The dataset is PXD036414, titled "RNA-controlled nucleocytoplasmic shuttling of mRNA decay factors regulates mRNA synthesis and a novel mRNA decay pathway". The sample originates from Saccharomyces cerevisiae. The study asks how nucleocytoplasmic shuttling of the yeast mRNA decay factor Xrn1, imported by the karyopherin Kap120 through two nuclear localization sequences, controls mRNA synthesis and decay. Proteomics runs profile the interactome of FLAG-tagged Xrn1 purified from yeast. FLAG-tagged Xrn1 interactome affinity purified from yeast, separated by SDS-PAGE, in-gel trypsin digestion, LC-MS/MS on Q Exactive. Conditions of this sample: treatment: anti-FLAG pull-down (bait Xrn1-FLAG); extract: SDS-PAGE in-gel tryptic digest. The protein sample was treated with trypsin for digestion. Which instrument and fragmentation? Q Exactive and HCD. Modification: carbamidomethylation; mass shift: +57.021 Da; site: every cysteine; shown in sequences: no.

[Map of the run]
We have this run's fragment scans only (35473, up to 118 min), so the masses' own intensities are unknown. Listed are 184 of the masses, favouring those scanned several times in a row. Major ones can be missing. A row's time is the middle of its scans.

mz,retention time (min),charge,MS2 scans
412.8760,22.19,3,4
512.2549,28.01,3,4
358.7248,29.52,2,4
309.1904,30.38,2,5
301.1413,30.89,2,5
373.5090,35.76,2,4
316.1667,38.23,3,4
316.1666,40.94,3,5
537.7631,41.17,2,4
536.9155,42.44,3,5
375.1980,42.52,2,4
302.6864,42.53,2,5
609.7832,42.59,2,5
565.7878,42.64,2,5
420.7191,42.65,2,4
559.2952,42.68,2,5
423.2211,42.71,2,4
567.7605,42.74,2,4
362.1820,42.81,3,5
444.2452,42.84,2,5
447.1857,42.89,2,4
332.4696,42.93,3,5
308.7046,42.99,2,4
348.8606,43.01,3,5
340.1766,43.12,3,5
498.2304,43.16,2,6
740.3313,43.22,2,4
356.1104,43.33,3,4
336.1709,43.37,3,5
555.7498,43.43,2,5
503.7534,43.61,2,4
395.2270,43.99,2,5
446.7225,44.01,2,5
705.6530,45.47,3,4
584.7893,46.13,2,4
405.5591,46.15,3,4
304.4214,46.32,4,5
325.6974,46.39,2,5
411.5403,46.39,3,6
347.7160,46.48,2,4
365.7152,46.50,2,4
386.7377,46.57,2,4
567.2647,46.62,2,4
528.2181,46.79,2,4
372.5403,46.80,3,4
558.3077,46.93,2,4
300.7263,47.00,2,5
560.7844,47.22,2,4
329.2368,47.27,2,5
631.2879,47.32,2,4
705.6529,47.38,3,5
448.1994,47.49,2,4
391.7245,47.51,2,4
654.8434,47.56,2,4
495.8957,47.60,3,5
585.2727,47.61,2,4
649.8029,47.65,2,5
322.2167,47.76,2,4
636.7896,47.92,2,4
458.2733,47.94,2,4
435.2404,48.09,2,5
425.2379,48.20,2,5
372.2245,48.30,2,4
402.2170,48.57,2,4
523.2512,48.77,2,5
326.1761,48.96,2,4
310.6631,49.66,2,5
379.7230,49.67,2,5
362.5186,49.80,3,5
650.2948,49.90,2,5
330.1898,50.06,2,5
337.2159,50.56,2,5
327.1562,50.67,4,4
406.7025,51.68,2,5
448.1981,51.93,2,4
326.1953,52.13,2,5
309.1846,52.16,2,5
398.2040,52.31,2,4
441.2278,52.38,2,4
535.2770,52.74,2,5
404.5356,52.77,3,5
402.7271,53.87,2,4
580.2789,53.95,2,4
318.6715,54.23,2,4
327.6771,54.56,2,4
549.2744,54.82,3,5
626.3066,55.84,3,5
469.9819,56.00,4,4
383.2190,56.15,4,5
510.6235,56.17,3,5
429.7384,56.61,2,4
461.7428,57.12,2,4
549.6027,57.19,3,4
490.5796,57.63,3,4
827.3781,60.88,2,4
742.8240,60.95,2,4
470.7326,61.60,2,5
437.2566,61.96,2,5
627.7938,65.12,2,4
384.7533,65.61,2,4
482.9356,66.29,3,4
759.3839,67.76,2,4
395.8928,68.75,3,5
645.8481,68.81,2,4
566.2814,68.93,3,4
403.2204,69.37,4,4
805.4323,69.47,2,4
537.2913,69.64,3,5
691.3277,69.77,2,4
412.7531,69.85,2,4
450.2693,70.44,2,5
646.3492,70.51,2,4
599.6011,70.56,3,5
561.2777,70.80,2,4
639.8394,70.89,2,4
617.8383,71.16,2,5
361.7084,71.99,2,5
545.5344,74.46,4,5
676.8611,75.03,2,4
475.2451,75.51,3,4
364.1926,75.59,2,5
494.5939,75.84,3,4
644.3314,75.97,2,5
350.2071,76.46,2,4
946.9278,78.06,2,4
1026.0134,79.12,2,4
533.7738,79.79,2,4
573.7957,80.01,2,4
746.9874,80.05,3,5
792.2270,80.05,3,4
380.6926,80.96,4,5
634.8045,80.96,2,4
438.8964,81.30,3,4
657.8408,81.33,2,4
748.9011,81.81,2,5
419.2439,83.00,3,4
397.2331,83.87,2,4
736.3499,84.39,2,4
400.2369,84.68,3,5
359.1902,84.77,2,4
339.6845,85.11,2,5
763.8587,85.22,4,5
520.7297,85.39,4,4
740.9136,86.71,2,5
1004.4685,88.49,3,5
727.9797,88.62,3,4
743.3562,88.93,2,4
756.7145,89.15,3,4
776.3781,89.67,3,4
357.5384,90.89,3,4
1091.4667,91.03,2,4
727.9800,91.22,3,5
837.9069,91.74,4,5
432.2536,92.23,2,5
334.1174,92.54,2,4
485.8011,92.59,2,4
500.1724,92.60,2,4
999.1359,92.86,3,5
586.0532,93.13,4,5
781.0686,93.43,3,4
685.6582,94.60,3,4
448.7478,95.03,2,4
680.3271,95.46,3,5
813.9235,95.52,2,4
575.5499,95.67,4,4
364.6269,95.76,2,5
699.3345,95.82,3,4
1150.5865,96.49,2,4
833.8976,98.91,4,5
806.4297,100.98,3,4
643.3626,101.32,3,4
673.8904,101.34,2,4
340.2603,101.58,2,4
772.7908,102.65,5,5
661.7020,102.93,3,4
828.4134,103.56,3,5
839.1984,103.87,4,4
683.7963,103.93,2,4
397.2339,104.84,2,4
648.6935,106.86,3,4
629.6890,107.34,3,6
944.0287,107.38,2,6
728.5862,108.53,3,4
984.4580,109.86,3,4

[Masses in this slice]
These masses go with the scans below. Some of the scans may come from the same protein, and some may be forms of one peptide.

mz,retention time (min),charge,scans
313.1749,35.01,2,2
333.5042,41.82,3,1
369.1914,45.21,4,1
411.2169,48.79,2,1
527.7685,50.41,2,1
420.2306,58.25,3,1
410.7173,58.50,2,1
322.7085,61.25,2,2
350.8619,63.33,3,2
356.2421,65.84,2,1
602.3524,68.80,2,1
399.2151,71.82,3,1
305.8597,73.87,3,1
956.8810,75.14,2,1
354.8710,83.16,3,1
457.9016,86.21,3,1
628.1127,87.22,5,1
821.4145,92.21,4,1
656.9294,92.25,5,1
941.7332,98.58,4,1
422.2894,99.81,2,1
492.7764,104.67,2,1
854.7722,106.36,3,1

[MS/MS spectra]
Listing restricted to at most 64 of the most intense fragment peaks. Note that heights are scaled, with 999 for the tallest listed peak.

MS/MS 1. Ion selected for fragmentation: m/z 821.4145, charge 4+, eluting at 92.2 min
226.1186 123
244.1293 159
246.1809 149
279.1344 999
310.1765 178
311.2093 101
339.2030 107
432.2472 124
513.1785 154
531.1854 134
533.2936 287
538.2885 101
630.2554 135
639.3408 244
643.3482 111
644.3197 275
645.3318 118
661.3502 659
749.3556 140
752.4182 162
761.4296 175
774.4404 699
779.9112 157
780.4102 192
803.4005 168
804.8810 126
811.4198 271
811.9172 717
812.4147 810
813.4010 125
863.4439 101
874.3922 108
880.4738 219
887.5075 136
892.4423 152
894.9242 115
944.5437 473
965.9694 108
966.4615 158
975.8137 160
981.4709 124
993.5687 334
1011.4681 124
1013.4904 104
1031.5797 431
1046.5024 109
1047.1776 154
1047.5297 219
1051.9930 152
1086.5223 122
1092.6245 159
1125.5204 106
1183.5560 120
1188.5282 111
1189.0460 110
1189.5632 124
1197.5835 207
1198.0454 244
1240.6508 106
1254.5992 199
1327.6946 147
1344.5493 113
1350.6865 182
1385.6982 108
Fragment ions: y2+ +VK (246.1809) | y4+ +GE (432.2472) | y5+ +T (533.2936) | y6+ +Q (661.3502) | y7+ +I (774.4404) | y8+ +L (887.5075) | y9+ +G (944.5437) | y10+ +S (1031.5797) | y13+ +N[Deamidated]GF (1350.6865) | y14++ +M[Oxidation] (749.3556) | b3+ +AAT (244.1293) | b16++ (892.4423) | b17++ +M[Oxidation] (965.9694) | b17+++ (644.3197) | b19++ +N[Deamidated]G (1051.9930) | b20++ +F (1125.5204) | y6-H2O+ (643.3482) | b3-H2O+ (226.1186) | b4-H2O+ (339.2030) | b22-H2O++ (1188.5282) | b22-NH3++ (1189.0460)
Proposed sequence: AATLYCLSHGHKPYAIM[Oxidation]N[Deamidated]GFSGLIQTGEVK as its M+2 isotope
Probability correct: 0.90
Other possibilities: none
Source protein: ATP-dependent 6-phosphofructokinase subunit alpha (PFK1, P16861)

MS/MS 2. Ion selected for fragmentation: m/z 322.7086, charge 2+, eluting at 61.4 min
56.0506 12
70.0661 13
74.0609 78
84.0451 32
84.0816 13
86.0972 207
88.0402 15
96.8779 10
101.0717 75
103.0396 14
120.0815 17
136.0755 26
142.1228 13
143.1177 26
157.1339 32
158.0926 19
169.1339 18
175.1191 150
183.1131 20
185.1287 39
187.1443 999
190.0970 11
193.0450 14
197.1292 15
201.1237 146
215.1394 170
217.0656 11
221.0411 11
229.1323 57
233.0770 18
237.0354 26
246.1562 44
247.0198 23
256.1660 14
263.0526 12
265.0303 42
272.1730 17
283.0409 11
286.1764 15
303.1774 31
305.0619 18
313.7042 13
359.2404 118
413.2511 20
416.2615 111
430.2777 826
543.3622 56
Fragment ions: no ion series assigned
Proposed sequence: no confident match

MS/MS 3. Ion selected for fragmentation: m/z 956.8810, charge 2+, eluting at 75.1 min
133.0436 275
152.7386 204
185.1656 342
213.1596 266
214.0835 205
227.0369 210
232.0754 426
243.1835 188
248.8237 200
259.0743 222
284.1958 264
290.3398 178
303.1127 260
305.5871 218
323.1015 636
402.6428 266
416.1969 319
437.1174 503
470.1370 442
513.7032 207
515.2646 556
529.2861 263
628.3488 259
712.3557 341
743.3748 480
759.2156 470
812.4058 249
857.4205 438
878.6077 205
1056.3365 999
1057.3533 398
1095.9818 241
Fragment ions: y3+ +CSG (323.1015) | y4+ +M[Oxidation] (470.1370) | y6+ +CE (759.2156) | y9+ +PEA (1056.3365) | b2+ +VI (213.1596) | b3+ +A (284.1958) | b5+ +CA (515.2646) | b6+ +I (628.3488) | b7+ +D (743.3748) | b8+ +N (857.4205) | a2+ (185.1656) | internal AC (232.0754) | internal ACA (303.1127) | internal IACA (416.1969) | internal CEM[Oxidation] (437.1174) | imm. C(cam) (133.0436)
Proposed sequence: VIACAIDNPEACEM[Oxidation]CSG
Probability correct: 0.99
Other possibilities: none
Source protein: Ribonucleoside-diphosphate reductase large chain 1 (RNR1, P21524)

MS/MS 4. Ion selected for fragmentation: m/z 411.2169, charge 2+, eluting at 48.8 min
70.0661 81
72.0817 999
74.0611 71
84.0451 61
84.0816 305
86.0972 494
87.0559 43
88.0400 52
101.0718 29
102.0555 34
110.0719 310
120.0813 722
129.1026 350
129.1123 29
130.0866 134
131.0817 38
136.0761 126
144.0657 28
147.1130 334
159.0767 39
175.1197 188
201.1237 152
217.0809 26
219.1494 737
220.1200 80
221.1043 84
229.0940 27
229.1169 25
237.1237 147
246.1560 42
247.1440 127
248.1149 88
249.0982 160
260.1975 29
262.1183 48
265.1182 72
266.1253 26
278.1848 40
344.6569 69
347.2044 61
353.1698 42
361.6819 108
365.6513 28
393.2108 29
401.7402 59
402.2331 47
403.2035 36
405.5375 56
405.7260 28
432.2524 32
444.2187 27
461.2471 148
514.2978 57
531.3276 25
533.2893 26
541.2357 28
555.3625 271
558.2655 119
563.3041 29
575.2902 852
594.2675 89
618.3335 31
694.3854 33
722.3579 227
Fragment ions: y1+ +R (175.1197) | y2+ +A (246.1560) | y3+ +T (347.2044) | y4+ +N (461.2471) | y5+ +N (575.2902) | y6+ +F (722.3579) | y6++ (361.6819) | b2+ +VF (247.1440) | y4-NH3+ (444.2187) | y6-NH3++ (353.1698) | b5-H2O+ (558.2655) | a2+ (219.1494) | internal NN (229.0940) | internal FN (262.1183) | imm. V (72.0817) | imm. T (74.0611) | imm. N (87.0559) | imm. F (120.0813) | imm. R (129.1123)
Proposed sequence: VFNNTAR
Probability correct: 0.99
Other possibilities: none
Source protein: Ribonucleoside-diphosphate reductase large chain 1 (RNR1, P21524) (or a close relative)

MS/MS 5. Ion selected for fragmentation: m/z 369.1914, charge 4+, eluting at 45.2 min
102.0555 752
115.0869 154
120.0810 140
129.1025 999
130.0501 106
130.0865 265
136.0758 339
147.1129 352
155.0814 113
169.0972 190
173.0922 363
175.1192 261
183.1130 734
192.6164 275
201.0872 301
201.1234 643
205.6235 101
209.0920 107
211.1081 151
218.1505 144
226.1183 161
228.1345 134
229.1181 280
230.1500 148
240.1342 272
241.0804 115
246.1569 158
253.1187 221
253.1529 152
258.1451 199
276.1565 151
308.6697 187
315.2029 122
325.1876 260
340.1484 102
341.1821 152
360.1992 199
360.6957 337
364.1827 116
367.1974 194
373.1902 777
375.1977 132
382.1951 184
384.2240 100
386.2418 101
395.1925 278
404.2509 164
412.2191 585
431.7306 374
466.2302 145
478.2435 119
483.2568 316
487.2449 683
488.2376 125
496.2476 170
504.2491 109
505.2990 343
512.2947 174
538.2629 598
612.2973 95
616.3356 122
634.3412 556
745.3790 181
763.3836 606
Fragment ions: y1+ +K (147.1129) | y2+ +E (276.1565) | y3+ +K (404.2509) | y4+ +T (505.2990) | y4++ (253.1529) | y5+ +E (634.3412) | y6+ +E (763.3836) | y6++ (382.1951) | y7++ +V (431.7306) | y8++ +E (496.2476) | b3+ +DKP (341.1821) | b4+ +A (412.2191) | b5+ +A (483.2568) | b6+ +E (612.2973) | y1-H2O+ (129.1025) | y1-NH3+ (130.0865) | y2-H2O+ (258.1451) | y3-H2O+ (386.2418) | y5-H2O+ (616.3356) | y5-H2O++ (308.6697) | y6-H2O+ (745.3790) | y6-H2O++ (373.1902) | y8-H2O++ (487.2449) | b2-H2O+ (226.1183) | b4-NH3+ (395.1925) | b5-NH3+ (466.2302) | a4+ (384.2240) | internal PA (169.0972) | internal AE-CO (173.0922) | internal AE (201.0872) | internal EV-CO (201.1234) | internal EV-H2O (211.1081) | internal EV (229.1181) | internal TK (230.1500) | internal PAA (240.1342) | internal EETK (488.2376) | imm. E (102.0555)
Proposed sequence: DKPAAEVEETKEK
Probability correct: 0.99
Other possibilities: none
Source protein: Nucleolar protein 56 (NOP56, Q12460)

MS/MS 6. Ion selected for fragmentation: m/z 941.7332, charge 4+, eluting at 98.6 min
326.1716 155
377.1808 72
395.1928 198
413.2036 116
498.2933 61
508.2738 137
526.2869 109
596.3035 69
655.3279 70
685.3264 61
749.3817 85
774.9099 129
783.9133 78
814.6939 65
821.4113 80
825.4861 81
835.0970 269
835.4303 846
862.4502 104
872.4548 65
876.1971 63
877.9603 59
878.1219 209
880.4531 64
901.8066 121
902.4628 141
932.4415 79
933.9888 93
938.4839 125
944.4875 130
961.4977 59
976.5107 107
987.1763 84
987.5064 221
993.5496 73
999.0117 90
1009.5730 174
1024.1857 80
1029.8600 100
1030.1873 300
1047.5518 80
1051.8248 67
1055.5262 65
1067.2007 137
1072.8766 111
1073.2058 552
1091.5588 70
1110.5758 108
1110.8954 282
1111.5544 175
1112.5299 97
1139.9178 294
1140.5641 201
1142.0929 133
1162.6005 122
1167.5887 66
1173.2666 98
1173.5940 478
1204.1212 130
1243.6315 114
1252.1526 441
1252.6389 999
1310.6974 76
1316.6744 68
Fragment ions: y7+ (749.3817) | y8+ +L (862.4502) | y11+ +GDK (1162.6005) | y12++ +F (655.3279) | y17++ (933.9888) | y19++ +NE (1055.5262) | b31+++ (1140.5641) | b32+++ +V (1173.5940) | b3-H2O+ (326.1716) | b4-H2O+ (413.2036) | b5-H2O+ (526.2869) | b10-NH3+ (1112.5299)
Proposed sequence: ELTSLEQEQAKTPQANELLTETFGDKLESSTVAR
Probability correct: 0.60
Other possibilities: none
Source protein: a variant or close relative of U3 small nucleolar RNA-associated protein 5 (UTP5, Q04177), if the peptide is right

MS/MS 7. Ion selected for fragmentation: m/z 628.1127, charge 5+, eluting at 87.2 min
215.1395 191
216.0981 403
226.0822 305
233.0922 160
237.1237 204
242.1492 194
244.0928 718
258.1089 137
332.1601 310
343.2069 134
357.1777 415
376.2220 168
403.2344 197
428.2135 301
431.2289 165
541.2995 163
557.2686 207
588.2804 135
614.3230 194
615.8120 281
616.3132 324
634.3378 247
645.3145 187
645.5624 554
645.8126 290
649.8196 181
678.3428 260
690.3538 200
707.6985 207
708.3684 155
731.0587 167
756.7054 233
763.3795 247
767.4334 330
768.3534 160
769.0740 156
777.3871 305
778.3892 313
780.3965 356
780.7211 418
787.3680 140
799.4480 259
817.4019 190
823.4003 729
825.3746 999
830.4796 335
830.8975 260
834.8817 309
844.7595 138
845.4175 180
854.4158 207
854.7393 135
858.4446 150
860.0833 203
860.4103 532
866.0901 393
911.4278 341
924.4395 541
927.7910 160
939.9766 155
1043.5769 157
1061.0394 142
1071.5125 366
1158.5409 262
Fragment ions: y5+ (634.3378) | y6+ +E (763.3795) | y11++ (615.8120) | y15++ (858.4446) | y16++ +Y (939.9766) | y18++ +EL (1061.0394) | y18+++ (707.6985) | y19+++ +M[Oxidation] (756.7054) | y20+++ +A (780.3965) | y21+++ +E (823.4003) | y22+++ +Q (866.0901) | b2+ +NE (244.0928) | b3+ +L (357.1777) | b4+ +A (428.2135) | b5+ +I (541.2995) | y7-NH3+ (845.4175) | b2-H2O+ (226.0822) | a2+ (216.0981) | y11++ iso1 (616.3132)
Proposed sequence: NELAIQEAM[Oxidation]ELYNKDKPAAEVEETKEK
Probability correct: 0.99
Other possibilities: none
Source protein: Nucleolar protein 56 (NOP56, Q12460)

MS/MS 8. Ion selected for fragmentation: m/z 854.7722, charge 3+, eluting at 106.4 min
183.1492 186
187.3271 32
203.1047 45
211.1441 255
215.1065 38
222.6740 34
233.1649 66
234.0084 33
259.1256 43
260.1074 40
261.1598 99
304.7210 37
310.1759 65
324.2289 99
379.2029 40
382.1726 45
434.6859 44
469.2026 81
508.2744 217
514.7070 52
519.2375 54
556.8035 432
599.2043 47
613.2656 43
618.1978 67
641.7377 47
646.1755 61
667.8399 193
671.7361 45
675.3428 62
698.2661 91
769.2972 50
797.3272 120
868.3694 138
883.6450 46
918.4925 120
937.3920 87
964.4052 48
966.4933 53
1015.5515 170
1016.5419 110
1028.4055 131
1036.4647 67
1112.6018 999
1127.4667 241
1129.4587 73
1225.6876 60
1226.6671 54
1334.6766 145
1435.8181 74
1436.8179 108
Fragment ions: y8+ (918.4925) | y9+ +P (1015.5515) | y9++ (508.2744) | y10+ +P (1112.6018) | y10++ (556.8035) | y11+ +L (1225.6876) | y13+ +PL (1435.8181) | b2+ +VC (260.1074) | b5+ +QYM[Oxidation] (698.2661) | b6+ +V (797.3272) | b7+ +A (868.3694) | b8+ +C (1028.4055) | b9+ +V (1127.4667) | b8-CH4SO+ (964.4052) | internal PL-CO (183.1492) | internal PL (211.1441) | internal FL-CO (233.1649) | internal FL (261.1598) | internal PLL (324.2289) | y13+ iso1 (1436.8179)
Proposed sequence: VCQYM[Oxidation]VACVPLLPPPEDVAFLK
Probability correct: 0.90
Other possibilities: none
Source protein: 26S proteasome regulatory subunit RPN1 (RPN1, P38764)

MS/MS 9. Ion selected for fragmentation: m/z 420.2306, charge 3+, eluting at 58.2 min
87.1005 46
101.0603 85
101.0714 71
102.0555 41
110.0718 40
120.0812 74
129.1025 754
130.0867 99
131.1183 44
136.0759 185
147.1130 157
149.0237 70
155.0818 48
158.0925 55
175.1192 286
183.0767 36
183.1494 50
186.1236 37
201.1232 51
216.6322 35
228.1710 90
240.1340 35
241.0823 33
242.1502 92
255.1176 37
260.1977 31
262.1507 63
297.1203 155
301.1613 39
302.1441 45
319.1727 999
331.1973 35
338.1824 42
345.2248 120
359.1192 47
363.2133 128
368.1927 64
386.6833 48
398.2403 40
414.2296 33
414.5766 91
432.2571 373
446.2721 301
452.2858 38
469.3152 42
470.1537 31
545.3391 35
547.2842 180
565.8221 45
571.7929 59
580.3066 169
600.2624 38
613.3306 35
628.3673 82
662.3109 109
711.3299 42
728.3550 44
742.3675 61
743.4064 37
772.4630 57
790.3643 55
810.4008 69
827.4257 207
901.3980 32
Fragment ions: y1+ +R (175.1192) | y2+ +S (262.1507) | y3+ +G (319.1727) | y4+ +I (432.2571) | y4++ (216.6322) | y5+ +D (547.2842) | y6+ +D (662.3109) | y7+ +Q (790.3643) | y10++ +KLQ (580.3066) | b2+ +VK (228.1710) | b4+ +LQ (469.3152) | b7+ +QDD (827.4257) | y1-NH3+ (158.0925) | y3-H2O+ (301.1613) | y3-NH3+ (302.1441) | y7-H2O++ (386.6833) | y8-NH3+ (901.3980) | y10-NH3++ (571.7929) | b4-NH3+ (452.2858) | b7-NH3+ (810.4008) | precursor-H2O+++ (414.2296) | internal LQ (242.1502) | internal QDD (359.1192) | imm. Q (101.0714)
Proposed sequence: VKLQQDDIGSR
Probability correct: 0.99
Other possibilities: none
Source protein: Nucleolar protein 56 (NOP56, Q12460)

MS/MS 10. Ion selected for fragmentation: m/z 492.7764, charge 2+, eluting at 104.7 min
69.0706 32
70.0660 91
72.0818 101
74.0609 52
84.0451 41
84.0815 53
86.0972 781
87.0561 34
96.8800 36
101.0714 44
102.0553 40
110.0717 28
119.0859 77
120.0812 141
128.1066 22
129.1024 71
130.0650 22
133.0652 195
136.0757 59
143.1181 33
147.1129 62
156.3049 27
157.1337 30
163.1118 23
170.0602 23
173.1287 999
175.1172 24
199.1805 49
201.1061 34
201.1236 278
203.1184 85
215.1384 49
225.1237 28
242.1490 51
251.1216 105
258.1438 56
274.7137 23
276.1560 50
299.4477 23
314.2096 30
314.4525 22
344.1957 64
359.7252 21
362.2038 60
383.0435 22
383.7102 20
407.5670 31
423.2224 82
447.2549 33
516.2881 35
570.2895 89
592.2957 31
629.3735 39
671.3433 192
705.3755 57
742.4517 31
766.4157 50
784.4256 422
Fragment ions: y1+ +K (147.1129) | y2+ +E (276.1560) | y3+ +F (423.2224) | y4+ +F (570.2895) | y5+ +T (671.3433) | y6+ +L (784.4256) | b2+ +SI (201.1236) | b3+ +L (314.2096) | y1-H2O+ (129.1024) | y2-H2O+ (258.1438) | y6-H2O+ (766.4157) | y6-H2O++ (383.7102) | a2+ (173.1287) | internal LT (215.1384) | imm. T (74.0609) | imm. E-H2O (84.0451) | imm. K-NH3 (84.0815) | imm. L/I (86.0972) | imm. E (102.0553) | imm. F (120.0812)
Proposed sequence: SILTFFEK
Probability correct: 0.99
Other possibilities: none
Source protein: ERAD-associated E3 ubiquitin-protein ligase DOA10 (SSM4, P40318)

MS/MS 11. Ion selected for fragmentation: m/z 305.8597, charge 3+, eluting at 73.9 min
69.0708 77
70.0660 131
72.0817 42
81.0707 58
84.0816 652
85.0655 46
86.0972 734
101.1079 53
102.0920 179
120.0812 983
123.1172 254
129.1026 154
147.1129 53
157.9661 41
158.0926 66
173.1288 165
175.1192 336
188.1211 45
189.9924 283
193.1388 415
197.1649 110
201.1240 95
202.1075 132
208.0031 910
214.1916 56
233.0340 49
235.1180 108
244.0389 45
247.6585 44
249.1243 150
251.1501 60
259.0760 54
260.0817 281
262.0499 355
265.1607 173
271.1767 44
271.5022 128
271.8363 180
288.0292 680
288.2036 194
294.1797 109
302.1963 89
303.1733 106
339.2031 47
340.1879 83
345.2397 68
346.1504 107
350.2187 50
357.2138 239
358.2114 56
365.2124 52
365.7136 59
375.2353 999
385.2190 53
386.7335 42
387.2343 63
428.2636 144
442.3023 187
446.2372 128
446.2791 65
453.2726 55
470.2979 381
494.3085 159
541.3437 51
Fragment ions: y1+ +R (175.1192) | y2+ +I (288.2036) | y3+ +S (375.2353) | y3++ (188.1211) | b3+ +KID (357.2138) | b4+ +L (470.2979) | y1-NH3+ (158.0926) | y2-NH3+ (271.1767) | y3-NH3+ (358.2114) | y4-H2O+ (428.2636) | b3-H2O+ (339.2031) | b3-NH3+ (340.1879) | b4-NH3+ (453.2726) | a1+ (101.1079) | a2+ (214.1916) | a4+ (442.3023) | imm. K-NH3 (84.0816) | imm. L/I (86.0972)
Proposed sequence: KIDLASIR
Probability correct: 0.99
Other possibilities: none
Source protein: ATP-dependent 6-phosphofructokinase subunit alpha (PFK1, P16861)

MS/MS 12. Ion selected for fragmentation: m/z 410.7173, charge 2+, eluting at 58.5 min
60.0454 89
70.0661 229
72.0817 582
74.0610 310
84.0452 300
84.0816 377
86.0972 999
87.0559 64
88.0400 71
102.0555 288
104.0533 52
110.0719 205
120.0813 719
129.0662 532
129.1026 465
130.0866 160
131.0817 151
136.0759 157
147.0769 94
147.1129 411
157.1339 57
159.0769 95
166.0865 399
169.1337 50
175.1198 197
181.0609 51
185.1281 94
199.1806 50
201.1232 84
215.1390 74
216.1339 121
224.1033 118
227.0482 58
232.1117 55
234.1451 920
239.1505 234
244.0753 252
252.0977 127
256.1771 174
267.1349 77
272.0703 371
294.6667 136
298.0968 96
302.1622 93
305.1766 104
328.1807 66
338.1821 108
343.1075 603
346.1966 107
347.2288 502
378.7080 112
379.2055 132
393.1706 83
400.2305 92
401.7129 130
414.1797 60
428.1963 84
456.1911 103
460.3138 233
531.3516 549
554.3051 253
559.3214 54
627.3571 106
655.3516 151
Fragment ions: y1+ +K (147.1129) | y2+ +S (234.1451) | y3+ +I (347.2288) | y4+ +L (460.3138) | y5+ +A (531.3516) | y6++ +C (346.1966) | y1-H2O+ (129.1026) | y1-NH3+ (130.0866) | y2-H2O+ (216.1339) | b2-H2O+ (272.0703) | b3-H2O+ (343.1075) | b4-H2O+ (456.1911) | a1+ (102.0555) | precursor-H2O++ (401.7129) | imm. S (60.0454) | imm. E-H2O (84.0452) | imm. K-NH3 (84.0816) | imm. L/I (86.0972)
Proposed sequence: ECALISK
Probability correct: 0.99
Other possibilities: none
Source protein: Ribonucleoside-diphosphate reductase large chain 1 (RNR1, P21524)

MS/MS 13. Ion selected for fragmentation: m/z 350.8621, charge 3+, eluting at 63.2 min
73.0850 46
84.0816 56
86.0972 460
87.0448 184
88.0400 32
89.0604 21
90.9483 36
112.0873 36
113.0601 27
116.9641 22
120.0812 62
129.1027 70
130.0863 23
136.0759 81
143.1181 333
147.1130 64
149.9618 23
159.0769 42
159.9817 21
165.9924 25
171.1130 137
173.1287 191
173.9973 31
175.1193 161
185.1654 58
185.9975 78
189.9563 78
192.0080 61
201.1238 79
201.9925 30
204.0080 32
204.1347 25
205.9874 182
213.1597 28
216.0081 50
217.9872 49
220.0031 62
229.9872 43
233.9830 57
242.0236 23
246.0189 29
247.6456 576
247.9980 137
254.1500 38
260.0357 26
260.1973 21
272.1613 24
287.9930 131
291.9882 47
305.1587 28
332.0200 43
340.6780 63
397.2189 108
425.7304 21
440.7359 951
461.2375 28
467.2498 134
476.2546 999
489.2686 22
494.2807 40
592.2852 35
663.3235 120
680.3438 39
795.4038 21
Fragment ions: y1+ +R (175.1193) | y3+ +YR (494.2807) | y3++ (247.6456) | y4++ +D (305.1587) | y5+ +A (680.3438) | y5++ (340.6780) | y6++ +L (397.2189) | y7++ +S (440.7359) | y8++ +A (476.2546) | b2+ +VA (171.1130) | y4-NH3+ (592.2852) | y5-NH3+ (663.3235) | y8-H2O++ (467.2498) | a2+ (143.1181) | internal AS (159.0769) | internal SL-CO (173.1287) | internal SL (201.1238) | internal ASL-H2O (254.1500) | internal ASL (272.1613) | imm. L/I (86.0972) | imm. D (88.0400) | imm. R-NH3 (112.0873) | imm. Y (136.0759)
Proposed sequence: VASLADYRR
Probability correct: 0.99
Other possibilities: none
Source protein: Nucleolar protein 56 (NOP56, Q12460)

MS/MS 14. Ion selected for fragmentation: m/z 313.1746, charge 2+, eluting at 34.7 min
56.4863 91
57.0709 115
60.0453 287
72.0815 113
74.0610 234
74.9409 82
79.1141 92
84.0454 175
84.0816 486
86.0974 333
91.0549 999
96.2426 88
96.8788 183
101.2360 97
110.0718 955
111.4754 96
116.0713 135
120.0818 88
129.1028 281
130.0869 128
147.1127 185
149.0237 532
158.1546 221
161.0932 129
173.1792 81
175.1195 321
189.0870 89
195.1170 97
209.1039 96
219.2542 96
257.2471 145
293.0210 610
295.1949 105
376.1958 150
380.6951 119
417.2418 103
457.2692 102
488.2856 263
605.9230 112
Fragment ions: no ion series assigned
Proposed sequence: unidentified

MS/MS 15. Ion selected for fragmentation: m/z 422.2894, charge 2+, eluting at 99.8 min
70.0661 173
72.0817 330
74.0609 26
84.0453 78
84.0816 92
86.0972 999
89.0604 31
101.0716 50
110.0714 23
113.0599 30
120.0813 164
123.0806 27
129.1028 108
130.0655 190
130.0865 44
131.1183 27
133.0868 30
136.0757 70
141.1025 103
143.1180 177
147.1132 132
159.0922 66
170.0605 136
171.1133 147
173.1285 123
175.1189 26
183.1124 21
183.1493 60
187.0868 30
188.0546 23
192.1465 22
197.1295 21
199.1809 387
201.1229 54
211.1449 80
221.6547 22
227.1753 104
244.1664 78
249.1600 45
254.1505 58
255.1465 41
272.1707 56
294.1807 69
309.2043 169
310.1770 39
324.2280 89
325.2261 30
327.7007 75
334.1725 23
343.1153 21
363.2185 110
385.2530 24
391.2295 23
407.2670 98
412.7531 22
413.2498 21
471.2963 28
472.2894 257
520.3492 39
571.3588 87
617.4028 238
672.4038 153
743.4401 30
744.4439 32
Fragment ions: y1+ +K (147.1132) | y2+ +F (294.1807) | y3+ +L (407.2670) | y4+ +I (520.3492) | y5+ +P (617.4028) | y5++ (309.2043) | b2+ +II (227.1753) | b3+ +P (324.2280) | y1-H2O+ (129.1028) | y1-NH3+ (130.0865) | a2+ (199.1809) | internal IP-CO (183.1493) | internal IP (211.1449) | internal PILF (471.2963) | imm. P (70.0661) | imm. K-NH3 (84.0816) | imm. L/I (86.0972) | imm. F (120.0813)
Proposed sequence: IIPILFK
Probability correct: 0.98
Other possibilities: none
Source protein: DNA polymerase gamma (MIP1, P15801)
Likely co-fragmented peptide: VATVSLPR/2 at m/z 421.76, with b2+ (171.1133) | y1+ (175.1189) | y2+ (272.1707) | y3+ (385.2530) | y4+ (472.2894) | y5+ (571.3588) | y6+ (672.4038) | y7+ (743.4401)

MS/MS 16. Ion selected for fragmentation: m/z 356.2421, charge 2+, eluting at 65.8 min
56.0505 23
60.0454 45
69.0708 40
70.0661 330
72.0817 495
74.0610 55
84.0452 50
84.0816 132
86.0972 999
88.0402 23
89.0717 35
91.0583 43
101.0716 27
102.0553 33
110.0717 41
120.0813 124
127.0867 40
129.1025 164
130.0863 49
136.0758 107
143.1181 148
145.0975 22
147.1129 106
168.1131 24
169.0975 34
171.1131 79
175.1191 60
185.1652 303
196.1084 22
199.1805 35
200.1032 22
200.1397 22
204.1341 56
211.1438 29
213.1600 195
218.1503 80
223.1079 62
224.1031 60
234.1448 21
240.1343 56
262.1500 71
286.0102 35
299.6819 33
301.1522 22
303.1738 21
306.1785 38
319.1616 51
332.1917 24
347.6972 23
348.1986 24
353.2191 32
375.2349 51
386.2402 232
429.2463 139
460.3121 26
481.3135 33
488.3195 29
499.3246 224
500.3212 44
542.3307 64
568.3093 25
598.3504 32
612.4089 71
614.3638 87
Fragment ions: y1+ +K (147.1129) | y2+ +A (218.1503) | y4+ +PA (386.2402) | y5+ +L (499.3246) | y6+ +L (612.4089) | b2+ +VL (213.1600) | y1-H2O+ (129.1025) | y1-NH3+ (130.0863) | y2-H2O+ (200.1397) | a2+ (185.1652) | internal PA (169.0975) | internal LP (211.1438) | internal PAA (240.1343) | internal LPAA (353.2191) | imm. P (70.0661) | imm. V (72.0817) | imm. K-NH3 (84.0816) | imm. L/I (86.0972)
Proposed sequence: VLLPAAK
Probability correct: 0.95
Other possibilities: none
Source protein: Protein DOP1 (DOP1, Q03921) (or a close relative)

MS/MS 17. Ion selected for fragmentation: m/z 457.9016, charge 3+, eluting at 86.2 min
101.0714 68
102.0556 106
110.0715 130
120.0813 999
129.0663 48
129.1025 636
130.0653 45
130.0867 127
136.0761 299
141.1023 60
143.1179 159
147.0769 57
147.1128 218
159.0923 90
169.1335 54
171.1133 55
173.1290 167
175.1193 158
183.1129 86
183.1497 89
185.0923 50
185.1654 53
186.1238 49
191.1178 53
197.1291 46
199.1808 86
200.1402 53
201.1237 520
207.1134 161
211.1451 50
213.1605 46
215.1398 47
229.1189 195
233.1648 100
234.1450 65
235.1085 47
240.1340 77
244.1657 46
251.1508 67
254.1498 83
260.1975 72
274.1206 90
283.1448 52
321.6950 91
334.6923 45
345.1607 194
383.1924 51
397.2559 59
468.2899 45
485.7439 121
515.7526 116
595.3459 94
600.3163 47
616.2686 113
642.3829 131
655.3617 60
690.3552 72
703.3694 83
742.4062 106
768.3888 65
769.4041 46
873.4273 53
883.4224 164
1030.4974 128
Fragment ions: y1+ +K (147.1128) | y2+ +L (260.1975) | y3+ +H (397.2559) | y4+ +A (468.2899) | y7+ +DNA (768.3888) | y8+ +D (883.4224) | y9+ +F (1030.4974) | y9++ (515.7526) | b2+ +LD (229.1189) | y1-H2O+ (129.1025) | y1-NH3+ (130.0867) | a2+ (201.1237) | imm. H (110.0715) | imm. F (120.0813)
Proposed sequence: LDIFDDNAAHLK
Probability correct: 0.99
Other possibilities: none
Source protein: Protein DOP1 (DOP1, Q03921)

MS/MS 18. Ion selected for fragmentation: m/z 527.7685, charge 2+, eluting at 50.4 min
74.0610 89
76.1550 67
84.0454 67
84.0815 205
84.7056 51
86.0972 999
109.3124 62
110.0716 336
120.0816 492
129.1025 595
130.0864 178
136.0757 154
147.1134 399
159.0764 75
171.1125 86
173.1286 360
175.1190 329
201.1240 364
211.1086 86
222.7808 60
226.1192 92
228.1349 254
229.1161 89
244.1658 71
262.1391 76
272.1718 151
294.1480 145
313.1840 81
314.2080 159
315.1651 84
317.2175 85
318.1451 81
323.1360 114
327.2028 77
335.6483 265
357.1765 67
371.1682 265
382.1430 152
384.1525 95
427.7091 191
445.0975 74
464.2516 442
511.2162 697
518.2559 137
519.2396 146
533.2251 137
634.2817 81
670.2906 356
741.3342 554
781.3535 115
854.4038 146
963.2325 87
Fragment ions: y1+ +R (175.1190) | y4+ +DNE (533.2251) | y5+ +H (670.2906) | y5++ (335.6483) | y6+ +A (741.3342) | y6++ (371.1682) | y7+ +I (854.4038) | y7++ (427.7091) | b2+ +SL (201.1240) | b3+ +I (314.2080) | a2+ (173.1286) | imm. E-H2O (84.0454) | imm. L/I (86.0972) | imm. H (110.0716)
Proposed sequence: SLIAHDNER
Probability correct: 0.99
Other possibilities: none
Source protein: Serine/threonine-protein kinase RIO1 (RIO1, Q12196)

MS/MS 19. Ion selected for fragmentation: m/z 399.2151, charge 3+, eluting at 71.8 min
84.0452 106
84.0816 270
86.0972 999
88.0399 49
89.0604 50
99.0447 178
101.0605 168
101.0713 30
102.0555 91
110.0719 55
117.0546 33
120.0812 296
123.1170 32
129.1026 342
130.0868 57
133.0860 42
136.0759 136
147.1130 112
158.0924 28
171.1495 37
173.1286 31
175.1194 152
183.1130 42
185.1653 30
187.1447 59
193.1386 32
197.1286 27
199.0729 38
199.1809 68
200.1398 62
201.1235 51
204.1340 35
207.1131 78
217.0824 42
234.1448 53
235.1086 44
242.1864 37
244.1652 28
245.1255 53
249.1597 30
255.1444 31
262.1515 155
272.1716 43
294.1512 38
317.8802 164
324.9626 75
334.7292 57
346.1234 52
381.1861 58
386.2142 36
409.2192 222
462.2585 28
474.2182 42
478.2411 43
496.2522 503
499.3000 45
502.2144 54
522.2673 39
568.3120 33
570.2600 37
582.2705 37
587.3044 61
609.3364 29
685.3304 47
Fragment ions: y1+ +R (175.1194) | y2+ +S (262.1515) | y3+ +F (409.2192) | y4+ +S (496.2522) | y5+ +L (609.3364) | b2+ +IK (242.1864) | b5+ +TDE (587.3044) | y1-NH3+ (158.0924) | y2-NH3+ (245.1255) | y4-H2O+ (478.2411) | internal LS-CO (173.1286) | internal LS-H2O (183.1130) | internal TD-H2O (199.0729) | internal LS (201.1235) | internal SF-CO (207.1131) | internal TD (217.0824) | internal SF (235.1086) | internal TDE (346.1234) | internal KTDE (474.2182) | imm. E-H2O (84.0452) | imm. K-NH3 (84.0816) | imm. L/I (86.0972) | imm. D (88.0399) | imm. E (102.0555) | imm. F (120.0812)
Proposed sequence: IKTDELSFSR
Probability correct: 0.99
Other possibilities: none
Source protein: Serine/threonine-protein kinase RIO1 (RIO1, Q12196)

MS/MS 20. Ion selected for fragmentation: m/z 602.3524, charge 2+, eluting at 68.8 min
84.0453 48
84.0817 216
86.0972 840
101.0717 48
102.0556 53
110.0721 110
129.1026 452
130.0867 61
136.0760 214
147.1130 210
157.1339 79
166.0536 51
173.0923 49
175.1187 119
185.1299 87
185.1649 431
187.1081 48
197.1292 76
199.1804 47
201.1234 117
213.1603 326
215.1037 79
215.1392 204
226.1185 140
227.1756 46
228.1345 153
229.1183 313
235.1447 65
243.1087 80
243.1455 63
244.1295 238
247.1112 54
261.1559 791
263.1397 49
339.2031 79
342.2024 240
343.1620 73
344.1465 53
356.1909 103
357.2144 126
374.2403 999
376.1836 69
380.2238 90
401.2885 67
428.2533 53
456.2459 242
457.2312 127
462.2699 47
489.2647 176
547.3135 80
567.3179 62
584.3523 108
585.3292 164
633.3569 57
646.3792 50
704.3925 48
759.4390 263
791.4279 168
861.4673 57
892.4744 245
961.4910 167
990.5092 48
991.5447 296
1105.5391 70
Fragment ions: y1+ +K (147.1130) | y6+ (633.3569) | y7+ +A (704.3925) | y8+ +S (791.4279) | y9+ +T (892.4744) | y10+ +V (991.5447) | b2+ +VI (213.1603) | y1-H2O+ (129.1026) | y1-NH3+ (130.0867) | y2-NH3+ (201.1234) | a2+ (185.1649) | imm. K-NH3 (84.0817) | imm. L/I (86.0972)
Proposed sequence: VIVTSATLNSAK
Probability correct: 0.99
Other possibilities: none
Source protein: Pre-mRNA-splicing factor ATP-dependent RNA helicase PRP22 (PRP22, P24384)

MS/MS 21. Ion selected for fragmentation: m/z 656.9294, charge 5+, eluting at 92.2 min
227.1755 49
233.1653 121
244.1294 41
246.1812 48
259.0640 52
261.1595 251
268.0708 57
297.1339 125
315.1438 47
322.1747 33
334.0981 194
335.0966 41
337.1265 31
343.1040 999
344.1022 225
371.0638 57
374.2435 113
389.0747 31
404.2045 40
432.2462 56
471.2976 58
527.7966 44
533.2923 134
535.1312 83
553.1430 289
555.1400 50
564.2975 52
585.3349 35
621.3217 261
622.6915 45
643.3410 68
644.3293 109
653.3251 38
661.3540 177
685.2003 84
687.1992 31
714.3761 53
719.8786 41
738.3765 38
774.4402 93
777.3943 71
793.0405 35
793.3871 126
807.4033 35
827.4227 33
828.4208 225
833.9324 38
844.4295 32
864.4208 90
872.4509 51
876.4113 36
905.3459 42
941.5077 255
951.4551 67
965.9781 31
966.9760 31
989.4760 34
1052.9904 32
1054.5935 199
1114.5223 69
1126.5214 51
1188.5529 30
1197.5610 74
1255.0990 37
Fragment ions: y2+ +VK (246.1812) | y4+ +GE (432.2462) | y5+ +T (533.2923) | y6+ +Q (661.3540) | y7+ +I (774.4402) | b3+ +AAT (244.1294) | b7+ (793.3871) | b17++ (965.9781) | b22++ (1197.5610) | y6-H2O+ (643.3410) | y6-NH3+ (644.3293) | y6-H2O++ (322.1747) | b22-H2O++ (1188.5529) | precursor-H2O^5 (653.3251)
Proposed sequence: AATLYCLSHGHKPYAIM[Oxidation]N[Deamidated]GFSGLIQTGEVK
Probability correct: 0.75
Other possibilities: none
Source protein: ATP-dependent 6-phosphofructokinase subunit alpha (PFK1, P16861), if the peptide is right

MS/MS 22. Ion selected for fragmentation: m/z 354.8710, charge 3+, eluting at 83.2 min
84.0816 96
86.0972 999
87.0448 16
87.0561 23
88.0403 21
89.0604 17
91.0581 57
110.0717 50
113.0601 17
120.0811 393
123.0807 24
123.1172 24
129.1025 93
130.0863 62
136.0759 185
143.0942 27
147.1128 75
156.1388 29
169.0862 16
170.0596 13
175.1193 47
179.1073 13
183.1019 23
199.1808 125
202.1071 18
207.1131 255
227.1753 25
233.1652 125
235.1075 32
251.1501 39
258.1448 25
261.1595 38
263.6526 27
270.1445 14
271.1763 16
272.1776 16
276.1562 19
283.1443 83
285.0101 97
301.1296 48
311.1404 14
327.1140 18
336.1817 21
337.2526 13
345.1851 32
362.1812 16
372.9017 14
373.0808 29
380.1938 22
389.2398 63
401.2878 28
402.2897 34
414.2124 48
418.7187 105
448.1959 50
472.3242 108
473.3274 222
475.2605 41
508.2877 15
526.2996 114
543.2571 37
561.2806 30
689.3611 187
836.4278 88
Fragment ions: y1+ +K (147.1128) | y2+ +E (276.1562) | y3+ +L (389.2398) | y4+ +H (526.2996) | y4++ (263.6526) | y5+ +Y (689.3611) | y5++ (345.1851) | y6+ +F (836.4278) | y6++ (418.7187) | y7++ +L (475.2605) | b2+ +IL (227.1753) | y1-H2O+ (129.1025) | y1-NH3+ (130.0863) | y2-H2O+ (258.1448) | y4-H2O+ (508.2877) | y5-H2O++ (336.1817) | a2+ (199.1808) | internal LF-CO (233.1652) | internal HL (251.1501) | internal LF (261.1595) | internal FY-CO (283.1443) | internal YH (301.1296) | internal FY (311.1404) | internal HLE-H2O (362.1812) | internal HLE (380.1938) | internal YHL (414.2124) | internal FYH (448.1959) | internal YHLE (543.2571) | internal LFYH (561.2806) | imm. K-NH3 (84.0816) | imm. L/I (86.0972) | imm. H (110.0717) | imm. F (120.0811) | imm. Y (136.0759)
Proposed sequence: ILFYHLEK
Probability correct: 0.99
Other possibilities: none
Source protein: Protein transport protein SEC31 (SEC31, P38968)

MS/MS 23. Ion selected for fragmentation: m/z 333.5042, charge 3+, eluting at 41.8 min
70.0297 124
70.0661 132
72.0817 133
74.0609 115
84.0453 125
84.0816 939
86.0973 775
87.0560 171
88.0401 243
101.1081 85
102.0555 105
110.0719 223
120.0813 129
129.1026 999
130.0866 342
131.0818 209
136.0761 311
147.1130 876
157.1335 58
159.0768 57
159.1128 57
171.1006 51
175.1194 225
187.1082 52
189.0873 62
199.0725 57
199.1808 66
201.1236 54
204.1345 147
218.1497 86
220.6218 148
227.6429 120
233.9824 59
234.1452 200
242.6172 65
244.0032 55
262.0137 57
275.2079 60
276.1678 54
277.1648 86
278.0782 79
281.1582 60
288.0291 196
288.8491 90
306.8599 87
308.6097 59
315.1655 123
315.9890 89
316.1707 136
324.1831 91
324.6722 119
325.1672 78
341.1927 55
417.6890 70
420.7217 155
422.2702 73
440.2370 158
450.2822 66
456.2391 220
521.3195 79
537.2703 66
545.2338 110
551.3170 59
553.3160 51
Fragment ions: y1+ +K (147.1130) | y1++ (74.0609) | y2+ +G (204.1345) | y3+ +H (341.1927) | y3++ (171.1006) | y4++ +L (227.6429) | y7++ +DRD (420.7217) | y8++ +A (456.2391) | b2+ +SA (159.0768) | b5+ +DRD (545.2338) | y1-H2O+ (129.1026) | y1-NH3+ (130.0866) | y2-NH3+ (187.1082) | a2+ (131.0818) | imm. K-NH3 (84.0816) | imm. L/I (86.0973) | imm. D (88.0401) | imm. K (101.1081) | imm. H (110.0719)
Proposed sequence: SADRDLHGK
Probability correct: 0.98
Other possibilities: none
Source protein: U3 small nucleolar RNA-associated protein 5 (UTP5, Q04177)

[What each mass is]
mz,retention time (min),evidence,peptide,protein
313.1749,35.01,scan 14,unknown,-
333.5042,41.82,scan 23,SADRDLHGK,UTP5
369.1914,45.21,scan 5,DKPAAEVEETKEK,NOP56
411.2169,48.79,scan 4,VFNNTAR,RNR1 (or a close relative)
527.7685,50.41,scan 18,SLIAHDNER,RIO1
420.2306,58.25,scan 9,VKLQQDDIGSR,NOP56
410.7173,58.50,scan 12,ECALISK,RNR1
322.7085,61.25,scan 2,unknown,-
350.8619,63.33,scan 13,VASLADYRR,NOP56
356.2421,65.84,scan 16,VLLPAAK,DOP1 (or a close relative)
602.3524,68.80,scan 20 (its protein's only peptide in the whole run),VIVTSATLNSAK,PRP22 (rests on one peptide)
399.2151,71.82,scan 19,IKTDELSFSR,RIO1
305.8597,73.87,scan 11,KIDLASIR,PFK1
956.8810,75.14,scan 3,VIACAIDNPEACEM[Oxidation]CSG,RNR1
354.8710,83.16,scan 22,ILFYHLEK,SEC31
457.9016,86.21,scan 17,LDIFDDNAAHLK,DOP1
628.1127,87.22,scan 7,NELAIQEAM[Oxidation]ELYNKDKPAAEVEETKEK,NOP56
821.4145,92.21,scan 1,AATLYCLSHGHKPYAIM[Oxidation]N[Deamidated]GFSGLIQTGEVK as its M+2 isotope,PFK1
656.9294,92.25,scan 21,AATLYCLSHGHKPYAIM[Oxidation]N[Deamidated]GFSGLIQTGEVK (uncertain),"PFK1, if the peptide is right"
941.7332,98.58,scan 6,ELTSLEQEQAKTPQANELLTETFGDKLESSTVAR (uncertain),"a variant or close relative of UTP5, if the peptide is right"
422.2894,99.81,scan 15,IIPILFK,MIP1
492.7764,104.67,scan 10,SILTFFEK,SSM4
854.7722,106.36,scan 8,VCQYM[Oxidation]VACVPLLPPPEDVAFLK,RPN1

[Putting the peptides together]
- Scans 1 and 11: 2 peptides of ATP-dependent 6-phosphofructokinase subunit alpha (PFK1, P16861). These scans cover residues 614-643 and 793-800 of its 987 residues. Scan 21 may belong here too.
- Scans 3, 4 and 12: 3 peptides of Ribonucleoside-diphosphate reductase large chain 1 (RNR1, P21524). These scans cover residues 237-243, 278-284 and 872-888 of its 888 residues. 1 of the peptides could also come from a close relative.
- Scans 5, 7, 9 and 13: 4 peptides of Nucleolar protein 56 (NOP56, Q12460). These scans cover residues 20-30, 278-286 and 424-450 of its 504 residues.
- Scans 16 and 17: 2 peptides of Protein DOP1 (DOP1, Q03921). These scans cover residues 265-271 and 966-977 of its 1698 residues. 1 of the peptides could also come from a close relative.
- Scans 18 and 19: 2 peptides of Serine/threonine-protein kinase RIO1 (RIO1, Q12196). These scans cover residues 32-41 and 376-384 of its 484 residues.